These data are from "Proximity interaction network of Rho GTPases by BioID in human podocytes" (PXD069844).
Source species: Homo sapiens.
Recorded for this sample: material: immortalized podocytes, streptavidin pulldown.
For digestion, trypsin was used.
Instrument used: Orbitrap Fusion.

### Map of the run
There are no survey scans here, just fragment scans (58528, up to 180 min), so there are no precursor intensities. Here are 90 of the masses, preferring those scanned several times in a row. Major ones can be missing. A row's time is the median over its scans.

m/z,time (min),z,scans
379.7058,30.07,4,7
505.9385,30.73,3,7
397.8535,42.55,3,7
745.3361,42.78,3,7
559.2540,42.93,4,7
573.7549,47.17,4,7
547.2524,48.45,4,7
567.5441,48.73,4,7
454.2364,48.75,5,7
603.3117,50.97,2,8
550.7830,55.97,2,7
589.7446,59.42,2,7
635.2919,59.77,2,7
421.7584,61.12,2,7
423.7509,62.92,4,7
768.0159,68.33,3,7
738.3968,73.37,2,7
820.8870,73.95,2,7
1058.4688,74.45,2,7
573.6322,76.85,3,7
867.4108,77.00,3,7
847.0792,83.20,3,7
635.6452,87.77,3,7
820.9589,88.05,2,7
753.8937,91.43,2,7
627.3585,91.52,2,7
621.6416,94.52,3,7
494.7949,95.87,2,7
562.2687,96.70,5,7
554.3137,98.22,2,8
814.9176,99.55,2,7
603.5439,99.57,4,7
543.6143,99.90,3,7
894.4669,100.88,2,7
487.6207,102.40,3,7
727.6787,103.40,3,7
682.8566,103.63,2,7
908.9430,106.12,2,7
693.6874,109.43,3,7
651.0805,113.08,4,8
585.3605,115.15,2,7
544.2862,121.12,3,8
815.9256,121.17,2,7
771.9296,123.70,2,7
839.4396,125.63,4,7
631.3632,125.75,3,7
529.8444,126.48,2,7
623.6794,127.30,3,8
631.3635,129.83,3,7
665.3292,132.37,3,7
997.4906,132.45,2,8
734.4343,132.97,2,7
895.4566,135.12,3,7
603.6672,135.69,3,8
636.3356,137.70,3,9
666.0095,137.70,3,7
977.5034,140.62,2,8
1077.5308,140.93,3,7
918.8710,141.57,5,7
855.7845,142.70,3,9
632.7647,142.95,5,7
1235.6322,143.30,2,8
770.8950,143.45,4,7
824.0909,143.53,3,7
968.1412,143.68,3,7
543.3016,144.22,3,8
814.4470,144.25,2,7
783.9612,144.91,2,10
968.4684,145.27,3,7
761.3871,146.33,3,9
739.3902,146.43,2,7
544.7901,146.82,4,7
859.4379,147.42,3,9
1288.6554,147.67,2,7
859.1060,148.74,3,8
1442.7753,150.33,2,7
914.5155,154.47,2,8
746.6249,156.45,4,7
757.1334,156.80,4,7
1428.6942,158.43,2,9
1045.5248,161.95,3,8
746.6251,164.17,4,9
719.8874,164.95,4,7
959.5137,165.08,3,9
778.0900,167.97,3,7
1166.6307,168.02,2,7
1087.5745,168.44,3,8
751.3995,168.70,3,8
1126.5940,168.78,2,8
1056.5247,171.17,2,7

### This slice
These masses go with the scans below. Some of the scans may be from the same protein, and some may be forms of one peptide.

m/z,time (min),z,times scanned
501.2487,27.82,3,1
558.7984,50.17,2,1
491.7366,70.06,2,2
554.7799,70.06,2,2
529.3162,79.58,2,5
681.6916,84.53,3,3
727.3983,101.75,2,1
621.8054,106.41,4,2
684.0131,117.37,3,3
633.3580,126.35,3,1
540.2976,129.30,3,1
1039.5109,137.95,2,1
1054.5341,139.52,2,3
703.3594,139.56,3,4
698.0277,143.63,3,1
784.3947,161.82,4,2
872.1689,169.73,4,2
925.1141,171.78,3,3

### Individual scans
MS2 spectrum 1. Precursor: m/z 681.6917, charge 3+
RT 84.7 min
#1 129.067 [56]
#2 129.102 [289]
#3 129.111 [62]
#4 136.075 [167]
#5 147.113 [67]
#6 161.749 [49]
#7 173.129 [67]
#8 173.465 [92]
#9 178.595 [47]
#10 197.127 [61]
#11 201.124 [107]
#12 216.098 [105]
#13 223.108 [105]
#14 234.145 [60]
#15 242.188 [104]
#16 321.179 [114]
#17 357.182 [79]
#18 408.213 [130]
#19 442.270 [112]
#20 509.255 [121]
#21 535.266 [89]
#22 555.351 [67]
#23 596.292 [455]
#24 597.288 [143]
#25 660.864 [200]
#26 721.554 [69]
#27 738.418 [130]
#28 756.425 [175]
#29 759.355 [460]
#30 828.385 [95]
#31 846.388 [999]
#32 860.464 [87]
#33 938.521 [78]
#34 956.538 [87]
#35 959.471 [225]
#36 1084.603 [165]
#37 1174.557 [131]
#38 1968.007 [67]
Matched peaks: y1 147.113 | y2 234.145 | y3 321.179 | y4 408.213 | y5 509.255 | y6 596.292 | y7 759.355 | y8 846.388 | y9 959.471 | y11 1174.557 | b2 242.188 | b4 442.270 | b5 555.351 | b7 756.425 | b9 956.538 | b10 1084.603 | y1-H2O 129.102 | y8-H2O 828.385 | y10-H2O^2+ 535.266 | b7-H2O 738.418 | b9-H2O 938.521 | int. SL-CO 173.129 | int. SL 201.124 | int. SQ 216.098 | immonium Y 136.075
Best hit: LKEALNSLSQLSYSTSSSK
Confidence: near certain
From: Ankycorbin (RAI14, Q9P0K7)

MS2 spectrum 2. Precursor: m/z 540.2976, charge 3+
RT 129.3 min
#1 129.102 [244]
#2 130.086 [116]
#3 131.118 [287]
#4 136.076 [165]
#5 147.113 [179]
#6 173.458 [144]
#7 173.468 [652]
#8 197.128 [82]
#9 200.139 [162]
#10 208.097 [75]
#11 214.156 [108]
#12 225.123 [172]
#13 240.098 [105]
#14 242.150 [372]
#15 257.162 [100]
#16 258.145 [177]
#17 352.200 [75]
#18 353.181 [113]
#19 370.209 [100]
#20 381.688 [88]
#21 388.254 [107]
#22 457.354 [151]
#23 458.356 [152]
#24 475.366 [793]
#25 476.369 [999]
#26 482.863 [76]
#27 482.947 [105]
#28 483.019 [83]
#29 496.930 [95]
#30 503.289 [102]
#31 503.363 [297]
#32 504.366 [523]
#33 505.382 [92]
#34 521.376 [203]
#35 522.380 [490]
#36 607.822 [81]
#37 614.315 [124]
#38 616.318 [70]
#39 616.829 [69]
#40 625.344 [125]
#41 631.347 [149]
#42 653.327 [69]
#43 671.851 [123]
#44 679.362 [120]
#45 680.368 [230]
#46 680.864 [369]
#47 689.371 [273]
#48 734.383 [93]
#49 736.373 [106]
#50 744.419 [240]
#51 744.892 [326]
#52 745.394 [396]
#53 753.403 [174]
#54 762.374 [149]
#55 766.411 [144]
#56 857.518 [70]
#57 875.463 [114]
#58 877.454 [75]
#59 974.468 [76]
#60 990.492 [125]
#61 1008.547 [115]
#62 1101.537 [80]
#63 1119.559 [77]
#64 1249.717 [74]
Matched peaks: y1 147.113 | y3 388.254 | y4 503.289 | y5 631.347 | y6 744.419 | y7 857.518 | y8 1008.547 | y10^2+ 625.344 | y11^2+ 689.371 | y12^2+ 753.403 | b2 242.150 | b3 370.209 | b6 762.374 | b7 875.463 | y1-H2O 129.102 | y1-NH3 130.086 | y2-H2O 257.162 | y2-NH3 258.145 | y5-NH3 614.315 | y9-NH3 1119.559 | y10-NH3^2+ 616.829 | y11-H2O^2+ 680.368 | y11-NH3^2+ 680.864 | y12-NH3^2+ 744.892 | b2-NH3 225.123 | b3-H2O 352.200 | b3-NH3 353.181 | a2 214.156 | a6 734.383 | y12-NH3^2+ iso1 745.394
Best hit: IQQLQEILQDLQK + a sodium ion in place of a proton (+21.982 Da) (site open)
Confidence: very likely
From: Ankycorbin (RAI14, Q9P0K7)

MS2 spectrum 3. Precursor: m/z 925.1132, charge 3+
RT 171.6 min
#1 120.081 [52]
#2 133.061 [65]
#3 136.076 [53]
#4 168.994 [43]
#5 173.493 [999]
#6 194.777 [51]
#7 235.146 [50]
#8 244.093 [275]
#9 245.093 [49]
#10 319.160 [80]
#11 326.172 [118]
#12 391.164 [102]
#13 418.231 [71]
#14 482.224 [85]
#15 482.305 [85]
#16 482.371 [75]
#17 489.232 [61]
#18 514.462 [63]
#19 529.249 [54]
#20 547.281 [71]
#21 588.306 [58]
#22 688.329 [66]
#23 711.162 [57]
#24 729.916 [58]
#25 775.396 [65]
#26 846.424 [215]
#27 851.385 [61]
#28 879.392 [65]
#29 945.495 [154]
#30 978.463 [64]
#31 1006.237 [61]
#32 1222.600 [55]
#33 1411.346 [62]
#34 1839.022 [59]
Matched peaks: y3 319.160 | y4 418.231 | y5 547.281 | y7 775.396 | y8 846.424 | y9 945.495 | y11 1222.600 | b2 244.093 | b3 391.164 | b7 879.392 | b8 978.463 | int. PEV 326.172 | int. PEVYV 588.306 | int. PTVFEN 688.329 | immonium F 120.081 | immonium Y 136.076
Best hit: DQFPEVYVPTVFENYVADIEVDGK
Confidence: very likely
From: Transforming protein RhoA (RHOA, P61586)

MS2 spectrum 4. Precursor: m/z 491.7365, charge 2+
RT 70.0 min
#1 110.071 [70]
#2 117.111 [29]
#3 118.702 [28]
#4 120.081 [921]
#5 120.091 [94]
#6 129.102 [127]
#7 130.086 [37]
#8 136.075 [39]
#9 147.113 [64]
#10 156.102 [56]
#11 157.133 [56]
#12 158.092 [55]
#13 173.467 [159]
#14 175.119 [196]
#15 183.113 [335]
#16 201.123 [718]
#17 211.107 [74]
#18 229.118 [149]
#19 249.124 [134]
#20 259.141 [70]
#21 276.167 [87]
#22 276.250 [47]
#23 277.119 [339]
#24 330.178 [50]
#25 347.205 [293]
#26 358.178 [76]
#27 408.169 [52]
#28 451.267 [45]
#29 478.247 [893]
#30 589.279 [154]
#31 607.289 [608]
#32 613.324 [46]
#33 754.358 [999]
Matched peaks: y1 175.119 | y2 276.167 | y3 347.205 | y4 478.247 | y5 607.289 | y6 754.358 | b2 229.118 | y1-NH3 158.092 | y2-NH3 259.141 | y3-NH3 330.178 | y5-H2O 589.279 | b2-H2O 211.107 | b3-H2O 358.178 | a2 201.123 | int. FE-CO 249.124 | int. FE 277.119 | immonium F 120.081
Best hit: EVFEMATR
Confidence: near certain
From: Transforming protein RhoA (RHOA, P61586) (or a close relative)

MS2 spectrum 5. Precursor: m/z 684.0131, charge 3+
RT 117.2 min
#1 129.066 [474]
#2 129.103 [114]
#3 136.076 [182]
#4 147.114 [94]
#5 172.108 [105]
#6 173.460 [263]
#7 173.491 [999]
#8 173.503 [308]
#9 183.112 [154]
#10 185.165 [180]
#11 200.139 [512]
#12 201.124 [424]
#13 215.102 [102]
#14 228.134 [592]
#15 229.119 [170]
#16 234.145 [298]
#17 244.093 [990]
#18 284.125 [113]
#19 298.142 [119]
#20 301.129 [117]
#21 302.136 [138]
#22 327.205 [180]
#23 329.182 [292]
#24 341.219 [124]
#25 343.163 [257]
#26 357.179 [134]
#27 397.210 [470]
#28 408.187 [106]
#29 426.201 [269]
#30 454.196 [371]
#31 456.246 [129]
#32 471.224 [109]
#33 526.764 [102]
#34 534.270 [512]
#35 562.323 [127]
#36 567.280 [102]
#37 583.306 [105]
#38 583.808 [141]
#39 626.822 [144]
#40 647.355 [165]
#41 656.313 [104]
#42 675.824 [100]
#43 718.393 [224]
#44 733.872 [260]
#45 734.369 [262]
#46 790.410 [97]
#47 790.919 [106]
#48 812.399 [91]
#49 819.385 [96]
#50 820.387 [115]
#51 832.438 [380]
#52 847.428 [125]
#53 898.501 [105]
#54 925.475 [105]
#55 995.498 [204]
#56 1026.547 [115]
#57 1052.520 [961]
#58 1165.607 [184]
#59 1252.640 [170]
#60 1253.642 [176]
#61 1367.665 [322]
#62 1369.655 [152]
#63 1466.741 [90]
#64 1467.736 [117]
Matched peaks: y1 147.114 | y2 234.145 | y3 397.210 | y4 534.270 | y5 647.355 | y6 718.393 | y7 832.438 | y8 995.498 | y9 1052.520 | y9^2+ 526.764 | y10 1165.607 | y10^2+ 583.306 | y11 1252.640 | y11^2+ 626.822 | y12 1367.665 | y13 1466.741 | y13^2+ 733.872 | y14^2+ 790.410 | y15^2+ 847.428 | b2 129.066 | b3 244.093 | b4 357.179 | b5 471.224 | y1-H2O 129.103 | y12-NH3^2+ 675.824 | b5-NH3 454.196 | b6-NH3 567.280 | a4 329.182 | int. SL-H2O 183.112 | int. LN-CO 200.139 | int. SL 201.124 | int. VD 215.102 | int. LN 228.134 | int. DL 229.119 | int. VDS-H2O 284.125 | int. HY 301.129 | int. VDS 302.136 | int. NLV 327.205 | int. LNL 341.219 | int. DLN 343.163 | int. DLNL 456.246 | immonium Y 136.076 | y10^2+ iso1 583.808 | y13^2+ iso1 734.369 | y14^2+ iso1 790.919 | y11 iso1 1253.642 | y13 iso1 1467.736
Best hit: GADLNLVDSLGYNALHYSK
Confidence: near certain
From: Ankycorbin (RAI14, Q9P0K7)

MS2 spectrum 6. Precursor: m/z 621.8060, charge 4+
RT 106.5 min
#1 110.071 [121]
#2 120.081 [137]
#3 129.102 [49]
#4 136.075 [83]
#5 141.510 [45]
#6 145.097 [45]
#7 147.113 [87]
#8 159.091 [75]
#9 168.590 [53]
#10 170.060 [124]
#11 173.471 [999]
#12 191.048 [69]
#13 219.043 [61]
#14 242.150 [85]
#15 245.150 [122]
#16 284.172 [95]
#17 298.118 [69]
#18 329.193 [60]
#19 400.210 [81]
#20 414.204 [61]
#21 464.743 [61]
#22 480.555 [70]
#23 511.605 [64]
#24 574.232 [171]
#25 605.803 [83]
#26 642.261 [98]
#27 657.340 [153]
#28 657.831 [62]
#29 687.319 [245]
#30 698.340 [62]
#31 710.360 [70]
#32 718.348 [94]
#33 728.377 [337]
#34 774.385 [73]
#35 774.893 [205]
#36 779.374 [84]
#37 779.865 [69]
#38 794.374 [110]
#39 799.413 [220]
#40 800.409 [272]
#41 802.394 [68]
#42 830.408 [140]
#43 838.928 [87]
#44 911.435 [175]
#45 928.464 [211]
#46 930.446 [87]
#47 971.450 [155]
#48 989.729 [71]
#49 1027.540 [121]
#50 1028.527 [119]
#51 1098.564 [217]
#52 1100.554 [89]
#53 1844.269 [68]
Matched peaks: y1 147.113 | y2 284.172 | y4 574.232 | y5 687.319 | y6 800.409 | y7 928.464 | y8 1027.540 | y9 1098.564 | y13^2+ 779.374 | b6 657.340 | b7 728.377 | b8 799.413 | b8^2+ 400.210 | y1-H2O 129.102 | y7-NH3 911.435 | b7-H2O 710.360 | a2 145.097 | int. GC[Carboxymethyl]-CO 191.048 | int. GC[Carboxymethyl] 219.043 | int. LQ 242.150 | immonium H 110.071 | immonium Y 136.075
Best hit: TALHYAAAQGC[Carboxymethyl]LQAVQILC[Carboxymethyl]EHK
Confidence: near certain
From: Ankycorbin (RAI14, Q9P0K7)

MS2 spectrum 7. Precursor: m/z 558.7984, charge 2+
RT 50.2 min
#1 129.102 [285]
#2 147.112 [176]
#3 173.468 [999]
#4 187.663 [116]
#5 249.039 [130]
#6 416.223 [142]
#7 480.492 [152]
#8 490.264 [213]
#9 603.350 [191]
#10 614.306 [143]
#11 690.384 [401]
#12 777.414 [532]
Matched peaks: y1 147.112 | y4 490.264 | y5 603.350 | y6 690.384 | y7 777.414 | y1-H2O 129.102
Best hit: EPLSSINTQK
Confidence: near certain
From: Transcription initiation factor TFIID subunit 3 (TAF3, Q5VWG9)

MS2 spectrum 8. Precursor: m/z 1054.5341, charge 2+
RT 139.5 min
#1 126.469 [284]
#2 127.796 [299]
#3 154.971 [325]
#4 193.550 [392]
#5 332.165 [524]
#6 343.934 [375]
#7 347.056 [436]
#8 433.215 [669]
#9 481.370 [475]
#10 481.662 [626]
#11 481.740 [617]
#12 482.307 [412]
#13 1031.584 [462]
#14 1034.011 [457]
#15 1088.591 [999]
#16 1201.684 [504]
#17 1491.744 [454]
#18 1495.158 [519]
Matched peaks: y10 1031.584 | y11 1088.591 | y12 1201.684 | y14 1491.744 | b4 433.215 | int. ALM[Oxidation] 332.165
Best hit: TALM[Oxidation]LAC[Carboxymethyl]EIGSSNAVEALIK
Confidence: very likely
From: Ankycorbin (RAI14, Q9P0K7)

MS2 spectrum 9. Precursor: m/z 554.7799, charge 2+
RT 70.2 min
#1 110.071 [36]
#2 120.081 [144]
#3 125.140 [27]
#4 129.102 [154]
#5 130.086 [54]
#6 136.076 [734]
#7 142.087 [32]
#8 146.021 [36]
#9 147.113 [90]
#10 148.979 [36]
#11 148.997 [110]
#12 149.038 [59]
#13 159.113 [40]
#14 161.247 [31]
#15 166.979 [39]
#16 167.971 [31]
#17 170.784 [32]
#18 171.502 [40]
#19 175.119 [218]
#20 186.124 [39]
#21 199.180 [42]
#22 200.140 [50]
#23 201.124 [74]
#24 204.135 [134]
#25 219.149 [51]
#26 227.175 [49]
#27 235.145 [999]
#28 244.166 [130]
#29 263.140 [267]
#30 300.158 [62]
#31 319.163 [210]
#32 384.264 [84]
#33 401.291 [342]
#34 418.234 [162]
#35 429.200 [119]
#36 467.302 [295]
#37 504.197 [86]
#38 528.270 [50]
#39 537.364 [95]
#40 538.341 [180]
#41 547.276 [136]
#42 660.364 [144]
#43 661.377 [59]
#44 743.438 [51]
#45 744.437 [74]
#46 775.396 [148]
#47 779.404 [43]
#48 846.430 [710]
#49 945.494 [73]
Compared with scan 3, this peptide measures about 1664.77 Da lighter. Shared peaks include scan 3's y3, y4, y5, y7, y8 and y9.
Matched peaks: y1 147.113 | y2 204.135 | y3 319.163 | y4 418.234 | y5 547.276 | y6 660.364 | y7 775.396 | y8 846.430 | y9 945.494 | b2 263.140 | y1-H2O 129.102 | y1-NH3 130.086 | y2-H2O 186.124 | a2 235.145 | int. ADI 300.158 | int. ADIE 429.200 | immonium Y 136.076
Best hit: YVADIEVDGK
Confidence: near certain
From: Transforming protein RhoA (RHOA, P61586) (or a close relative)

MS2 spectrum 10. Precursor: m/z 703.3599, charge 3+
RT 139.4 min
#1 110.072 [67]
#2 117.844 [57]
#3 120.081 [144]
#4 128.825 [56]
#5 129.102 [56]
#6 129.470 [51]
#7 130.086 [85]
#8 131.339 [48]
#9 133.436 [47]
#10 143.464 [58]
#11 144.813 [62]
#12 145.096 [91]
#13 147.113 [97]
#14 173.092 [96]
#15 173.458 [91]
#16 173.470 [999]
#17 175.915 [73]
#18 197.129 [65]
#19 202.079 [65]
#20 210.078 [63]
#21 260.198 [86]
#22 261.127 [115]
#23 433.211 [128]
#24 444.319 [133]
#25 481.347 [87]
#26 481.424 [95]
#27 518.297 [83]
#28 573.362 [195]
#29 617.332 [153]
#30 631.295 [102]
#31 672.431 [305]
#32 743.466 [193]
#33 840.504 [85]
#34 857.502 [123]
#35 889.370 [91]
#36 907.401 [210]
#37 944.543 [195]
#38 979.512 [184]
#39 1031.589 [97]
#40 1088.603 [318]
The same neutral mass as scan 8, in a different charge state and at about the same time. Recurring here: that scan's b4, y10 and y11.
Matched peaks: y1 147.113 | y2 260.198 | y4 444.319 | y5 573.362 | y6 672.431 | y7 743.466 | y8 857.502 | y9 944.543 | y10 1031.589 | y11 1088.603 | b2 173.092 | b4 433.211 | b6 617.332 | b8 907.401 | y1-H2O 129.102 | y1-NH3 130.086 | b8-H2O 889.370 | a2 145.096 | int. LM[Oxidation] 261.127
Best hit: TALM[Oxidation]LAC[Carboxymethyl]EIGSSNAVEALIK
Confidence: near certain
From: Ankycorbin (RAI14, Q9P0K7)

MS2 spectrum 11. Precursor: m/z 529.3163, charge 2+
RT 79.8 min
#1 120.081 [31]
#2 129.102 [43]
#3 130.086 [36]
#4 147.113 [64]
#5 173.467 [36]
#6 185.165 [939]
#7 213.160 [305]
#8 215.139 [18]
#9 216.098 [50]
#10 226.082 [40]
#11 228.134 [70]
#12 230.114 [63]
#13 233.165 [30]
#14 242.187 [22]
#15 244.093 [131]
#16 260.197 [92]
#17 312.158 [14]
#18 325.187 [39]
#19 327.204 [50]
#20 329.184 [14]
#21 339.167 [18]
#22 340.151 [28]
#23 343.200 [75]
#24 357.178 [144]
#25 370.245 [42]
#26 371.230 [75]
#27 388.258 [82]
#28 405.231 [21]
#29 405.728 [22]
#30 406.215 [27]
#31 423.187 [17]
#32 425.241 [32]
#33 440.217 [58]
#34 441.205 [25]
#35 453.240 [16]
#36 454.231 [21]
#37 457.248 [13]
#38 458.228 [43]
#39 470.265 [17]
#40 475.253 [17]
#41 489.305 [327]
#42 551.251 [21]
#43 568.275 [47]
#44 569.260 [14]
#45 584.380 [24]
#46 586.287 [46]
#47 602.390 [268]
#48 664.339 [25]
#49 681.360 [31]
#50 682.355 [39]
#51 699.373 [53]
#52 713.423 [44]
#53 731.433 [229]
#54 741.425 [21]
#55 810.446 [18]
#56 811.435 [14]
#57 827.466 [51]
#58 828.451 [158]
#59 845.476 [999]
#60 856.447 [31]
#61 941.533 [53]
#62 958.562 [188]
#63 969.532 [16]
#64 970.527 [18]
Matched peaks: y1 147.113 | y2 260.197 | y3 388.258 | y4 489.305 | y5 602.390 | y6 731.433 | y7 845.476 | y8 958.562 | b2 213.160 | b3 327.204 | y1-H2O 129.102 | y1-NH3 130.086 | y2-H2O 242.187 | y3-H2O 370.245 | y3-NH3 371.230 | y5-H2O 584.380 | y6-H2O 713.423 | y7-H2O 827.466 | y7-NH3 828.451 | y8-NH3 941.533 | a2 185.165 | int. LT 215.139 | int. NE-CO 216.098 | int. NE-H2O 226.082 | int. LN 228.134 | int. TQ 230.114 | int. NE 244.093 | int. LTQ-H2O 325.187 | int. LNE-H2O 339.167 | int. LTQ 343.200 | int. LNE 357.178 | int. NELT 458.228 | int. LNEL 470.265
Best hit: VLNELTQLK
Confidence: near certain
From: Ankycorbin (RAI14, Q9P0K7)

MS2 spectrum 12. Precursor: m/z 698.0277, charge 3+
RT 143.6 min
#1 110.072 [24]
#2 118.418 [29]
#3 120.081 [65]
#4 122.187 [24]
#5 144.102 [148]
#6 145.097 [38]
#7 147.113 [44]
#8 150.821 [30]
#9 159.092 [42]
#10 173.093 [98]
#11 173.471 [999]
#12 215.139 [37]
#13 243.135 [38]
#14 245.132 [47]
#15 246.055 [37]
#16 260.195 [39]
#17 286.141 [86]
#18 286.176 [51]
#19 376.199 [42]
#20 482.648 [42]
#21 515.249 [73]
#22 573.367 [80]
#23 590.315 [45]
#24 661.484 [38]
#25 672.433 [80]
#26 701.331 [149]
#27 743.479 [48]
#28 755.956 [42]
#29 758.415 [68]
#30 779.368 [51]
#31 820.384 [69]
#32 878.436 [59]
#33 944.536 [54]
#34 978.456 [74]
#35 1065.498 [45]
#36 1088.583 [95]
Against scan 10, the neutral mass is about 16.00 Da lighter. Recurring here: scan 10's b2, y1, y2, y5, y6, y7, y9 and y11.
Matched peaks: y1 147.113 | y2 260.195 | y5 573.367 | y6 672.433 | y7 743.479 | y9 944.536 | y11 1088.583 | b2 173.093 | b3 286.176 | a2 145.097
Best hit: TALMLAC[Carboxymethyl]EIGSSNAVEALIK
Confidence: very likely
From: Ankycorbin (RAI14, Q9P0K7)

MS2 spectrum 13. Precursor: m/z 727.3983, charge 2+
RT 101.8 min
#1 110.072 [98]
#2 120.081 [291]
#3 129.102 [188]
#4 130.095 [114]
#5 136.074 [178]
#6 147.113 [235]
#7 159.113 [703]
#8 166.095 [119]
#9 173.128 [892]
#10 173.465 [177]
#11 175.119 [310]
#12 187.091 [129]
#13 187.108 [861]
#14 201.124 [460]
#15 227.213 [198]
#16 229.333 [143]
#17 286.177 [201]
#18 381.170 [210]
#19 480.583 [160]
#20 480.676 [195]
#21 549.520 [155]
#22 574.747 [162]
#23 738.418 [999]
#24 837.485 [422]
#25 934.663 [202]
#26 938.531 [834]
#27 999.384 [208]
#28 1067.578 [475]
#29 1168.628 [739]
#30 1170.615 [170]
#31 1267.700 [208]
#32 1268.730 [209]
Matched peaks: y1 175.119 | y6 738.418 | y7 837.485 | y8 938.531 | y9 1067.578 | y10 1168.628 | y11 1267.700 | b2 187.108 | b3 286.177 | a2 159.113 | int. VT-CO 173.128 | int. VT 201.124 | immonium Y 136.074
Best hit: SVVTETVSTYVIR
Confidence: near certain
From: Transcription initiation factor TFIID subunit 3 (TAF3, Q5VWG9)

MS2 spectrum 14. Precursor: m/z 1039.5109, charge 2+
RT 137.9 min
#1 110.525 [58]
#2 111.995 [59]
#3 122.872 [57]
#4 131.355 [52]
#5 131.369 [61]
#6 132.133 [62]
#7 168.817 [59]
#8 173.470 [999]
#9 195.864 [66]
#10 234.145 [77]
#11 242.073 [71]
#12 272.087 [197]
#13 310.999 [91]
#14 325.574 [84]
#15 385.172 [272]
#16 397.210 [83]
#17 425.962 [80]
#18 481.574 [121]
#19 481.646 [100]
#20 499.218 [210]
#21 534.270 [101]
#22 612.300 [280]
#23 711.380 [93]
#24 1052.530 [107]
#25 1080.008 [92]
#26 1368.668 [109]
Compared with scan 5, the neutral mass is about 27.99 Da heavier. The peaks in common include that scan's y2, y3, y4 and y9. Shifted by that mass: that scan's b3 to 272.087, b4 to 385.172, b5 to 499.218.
Matched peaks: y2 234.145 | y3 397.210 | y4 534.270 | y9 1052.530 | b3 272.087 | b4 385.172 | b5 499.218 | b6 612.300 | b7 711.380
Best hit: [Formyl]-GADLNLVDSLGYNALHYSK
Confidence: very likely
From: Ankycorbin (RAI14, Q9P0K7)

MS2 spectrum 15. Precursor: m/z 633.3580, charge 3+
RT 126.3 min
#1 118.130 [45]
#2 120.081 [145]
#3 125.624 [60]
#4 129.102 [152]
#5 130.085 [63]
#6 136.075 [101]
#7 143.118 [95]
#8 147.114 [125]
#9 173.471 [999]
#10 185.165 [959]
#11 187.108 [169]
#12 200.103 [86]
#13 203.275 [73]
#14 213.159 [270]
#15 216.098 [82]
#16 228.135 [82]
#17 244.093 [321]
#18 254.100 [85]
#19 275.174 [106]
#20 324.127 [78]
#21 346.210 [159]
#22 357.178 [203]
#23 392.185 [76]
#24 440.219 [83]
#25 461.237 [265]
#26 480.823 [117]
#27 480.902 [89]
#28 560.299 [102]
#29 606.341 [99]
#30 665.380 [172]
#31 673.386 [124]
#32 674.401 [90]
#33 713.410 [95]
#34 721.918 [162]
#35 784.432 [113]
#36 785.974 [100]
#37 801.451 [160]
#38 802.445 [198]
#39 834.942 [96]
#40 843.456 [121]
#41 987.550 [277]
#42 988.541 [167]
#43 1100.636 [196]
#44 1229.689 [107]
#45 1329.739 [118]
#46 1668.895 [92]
Against scan 11, the neutral mass is about 840.43 Da heavier. The peaks in common include scan 11's b2 and y1. Moved by the same mass: scan 11's y2 to 1100.636 (y9 here), y4 to 1329.739 (y11 here).
Matched peaks: y1 147.114 | y2 275.174 | y3 346.210 | y4 461.237 | y5 560.299 | y6 673.386 | y7 801.451 | y8 987.550 | y9 1100.636 | y11 1329.739 | y11^2+ 665.380 | y12^2+ 721.918 | y14^2+ 843.456 | b2 213.159 | y1-H2O 129.102 | y1-NH3 130.085 | y7-NH3 784.432 | y10-NH3^2+ 606.341 | y12-NH3^2+ 713.410 | y14-NH3 1668.895 | y14-NH3^2+ 834.942 | a2 185.165 | int. AQ 200.103 | int. NE-CO 216.098 | int. LN 228.135 | int. NE 244.093 | int. LNE 357.178
Best hit: VLNELTQLK[Carboxymethyl]QLVDAQK
Confidence: likely
From: Ankycorbin (RAI14, Q9P0K7), if the peptide is right

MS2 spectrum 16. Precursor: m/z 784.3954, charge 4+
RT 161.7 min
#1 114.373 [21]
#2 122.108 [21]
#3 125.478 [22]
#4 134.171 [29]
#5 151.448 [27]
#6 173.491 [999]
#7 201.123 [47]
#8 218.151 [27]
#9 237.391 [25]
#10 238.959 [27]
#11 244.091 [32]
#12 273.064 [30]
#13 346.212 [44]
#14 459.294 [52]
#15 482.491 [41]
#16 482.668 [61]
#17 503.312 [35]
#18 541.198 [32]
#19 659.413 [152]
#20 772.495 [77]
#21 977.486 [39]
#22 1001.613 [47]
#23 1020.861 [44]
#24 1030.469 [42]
Matched peaks: y2 218.151 | y3 346.212 | y4 459.294 | y6 659.413 | y7 772.495 | b2 201.123 | b11-H2O 1030.469
Best hit: LSDSTTGADSLLDISSEADQQDLLSLLQAK
Confidence: toss-up
From: Ankycorbin (RAI14, Q9P0K7), if the peptide is right

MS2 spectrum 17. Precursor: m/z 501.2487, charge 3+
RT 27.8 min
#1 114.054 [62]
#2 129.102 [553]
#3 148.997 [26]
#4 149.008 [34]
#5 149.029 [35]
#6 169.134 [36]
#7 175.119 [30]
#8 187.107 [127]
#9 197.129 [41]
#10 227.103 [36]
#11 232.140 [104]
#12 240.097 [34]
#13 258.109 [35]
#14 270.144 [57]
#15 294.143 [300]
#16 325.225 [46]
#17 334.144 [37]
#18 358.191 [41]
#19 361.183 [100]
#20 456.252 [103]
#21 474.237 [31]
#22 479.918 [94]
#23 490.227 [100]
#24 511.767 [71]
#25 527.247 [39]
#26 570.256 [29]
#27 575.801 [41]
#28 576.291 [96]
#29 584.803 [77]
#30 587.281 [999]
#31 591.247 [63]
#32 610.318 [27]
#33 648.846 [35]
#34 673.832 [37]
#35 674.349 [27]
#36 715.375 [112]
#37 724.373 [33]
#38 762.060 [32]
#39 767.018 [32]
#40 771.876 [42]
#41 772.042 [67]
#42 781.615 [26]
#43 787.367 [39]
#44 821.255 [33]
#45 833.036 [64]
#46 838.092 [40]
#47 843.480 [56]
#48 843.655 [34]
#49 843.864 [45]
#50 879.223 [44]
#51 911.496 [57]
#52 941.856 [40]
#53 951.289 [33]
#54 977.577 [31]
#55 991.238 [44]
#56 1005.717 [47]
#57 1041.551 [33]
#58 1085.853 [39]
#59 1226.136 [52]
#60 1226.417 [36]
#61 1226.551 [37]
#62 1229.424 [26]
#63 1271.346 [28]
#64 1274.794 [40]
Matched peaks: y1 175.119 | y2 232.140 | y3 361.183 | y4 490.227 | y5 587.281 | y5^2+ 294.143 | y6 715.375 | y6^2+ 358.191 | y8 911.496 | y8^2+ 456.252 | y10^2+ 584.803 | b2 334.144 | b4 591.247 | b6 787.367 | y5-NH3 570.256 | y9-H2O^2+ 511.767 | y10-H2O^2+ 575.801 | y10-NH3^2+ 576.291 | b2-CH4SO 270.144 | b4-CH4SO 527.247 | p-CH4SO^3+ 479.918 | int. PV-CO 169.134 | int. PV 197.129 | int. EP 227.103 | int. QE-H2O 240.097 | int. QE 258.109 | int. PVK 325.225
Best hit: M[Oxidation]K[Carboxymethyl]QEPVKPEEGR
Confidence: likely
From: Transforming protein RhoA (RHOA, P61586), if the peptide is right

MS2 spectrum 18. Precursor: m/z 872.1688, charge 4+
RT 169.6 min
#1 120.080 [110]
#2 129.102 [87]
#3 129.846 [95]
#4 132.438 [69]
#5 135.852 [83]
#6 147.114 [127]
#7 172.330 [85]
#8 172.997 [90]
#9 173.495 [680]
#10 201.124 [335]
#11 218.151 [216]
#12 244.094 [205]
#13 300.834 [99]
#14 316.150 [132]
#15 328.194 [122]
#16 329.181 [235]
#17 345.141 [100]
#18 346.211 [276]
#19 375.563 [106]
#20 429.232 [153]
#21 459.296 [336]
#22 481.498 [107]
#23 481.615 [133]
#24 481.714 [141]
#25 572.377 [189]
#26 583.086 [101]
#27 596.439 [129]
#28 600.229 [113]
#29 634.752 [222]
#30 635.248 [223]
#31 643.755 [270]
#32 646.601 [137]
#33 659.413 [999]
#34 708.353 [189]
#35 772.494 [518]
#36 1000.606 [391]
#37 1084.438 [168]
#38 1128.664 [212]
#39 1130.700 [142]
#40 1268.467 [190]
Matched peaks: y1 147.114 | y2 218.151 | y3 346.211 | y4 459.296 | y5 572.377 | y6 659.413 | y7 772.494 | y9 1000.606 | y10 1128.664 | b10 1084.438 | b11^2+ 600.229 | b12^2+ 643.755 | y1-H2O 129.102 | y2-NH3 201.124 | y3-NH3 329.181 | b12-H2O 1268.467 | b12-H2O^2+ 634.752 | int. DQ 244.094 | int. LSD 316.150 | int. TGAD 345.141 | b12-H2O^2+ iso1 635.248
Best hit: DRLSDS[Phospho]TTGADSLLDISSEADQQDLLSLLQAK
Confidence: long shot
Could also be: DRLS[Phospho]DSTTGADSLLDISSEADQQDLLSLLQAK [long shot]; DRLSDST[Phospho]TGADSLLDISSEADQQDLLSLLQAK [long shot]; DRLSDSTT[Phospho]GADSLLDISSEADQQDLLSLLQAK [long shot]
Localization is not certain.
From: Ankycorbin (RAI14, Q9P0K7)

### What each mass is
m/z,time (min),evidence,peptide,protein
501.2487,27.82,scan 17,M[Oxidation]K[Carboxymethyl]QEPVKPEEGR (uncertain),"RHOA, if the peptide is right"
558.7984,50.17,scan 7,EPLSSINTQK,TAF3
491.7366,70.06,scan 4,EVFEMATR,RHOA (or a close relative)
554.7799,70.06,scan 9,YVADIEVDGK,RHOA (or a close relative)
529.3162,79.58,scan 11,VLNELTQLK,RAI14
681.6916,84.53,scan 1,LKEALNSLSQLSYSTSSSK,RAI14
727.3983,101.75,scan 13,SVVTETVSTYVIR,TAF3
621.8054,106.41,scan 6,TALHYAAAQGC[Carboxymethyl]LQAVQILC[Carboxymethyl]EHK,RAI14
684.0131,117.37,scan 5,GADLNLVDSLGYNALHYSK,RAI14
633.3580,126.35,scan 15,VLNELTQLK[Carboxymethyl]QLVDAQK (uncertain),"RAI14, if the peptide is right"
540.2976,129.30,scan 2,IQQLQEILQDLQK with a sodium ion in place of a proton (+21.982 Da); the site is not settled,RAI14
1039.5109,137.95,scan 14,[Formyl]-GADLNLVDSLGYNALHYSK,RAI14
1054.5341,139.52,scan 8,TALM[Oxidation]LAC[Carboxymethyl]EIGSSNAVEALIK,RAI14
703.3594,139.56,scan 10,TALM[Oxidation]LAC[Carboxymethyl]EIGSSNAVEALIK,RAI14
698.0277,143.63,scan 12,TALMLAC[Carboxymethyl]EIGSSNAVEALIK,RAI14
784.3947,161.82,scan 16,LSDSTTGADSLLDISSEADQQDLLSLLQAK (uncertain),"RAI14, if the peptide is right"
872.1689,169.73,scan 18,DRLSDS[Phospho]TTGADSLLDISSEADQQDLLSLLQAK (site uncertain),RAI14
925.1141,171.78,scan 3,DQFPEVYVPTVFENYVADIEVDGK,RHOA

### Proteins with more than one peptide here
- Scans 1, 2, 5, 6, 8, 10, 11, 12, 14 and 18: 7 peptides of Ankycorbin (RAI14, Q9P0K7). These scans cover residues 121-142, 187-206, 208-226, 324-355, 431-443, 709-717 and 894-912 of its 980 residues. Scans 15 and 16 may belong here too.
- Scans 3, 4 and 9: 3 peptides of Transforming protein RhoA (RHOA, P61586). These scans cover residues 28-51 and 169-176 of its 193 residues. 2 of the peptides could also come from a close relative. Scan 17 may belong here too.
- Scans 7 and 13: 2 peptides of Transcription initiation factor TFIID subunit 3 (TAF3, Q5VWG9). These scans cover residues 214-223 and 846-858 of its 929 residues.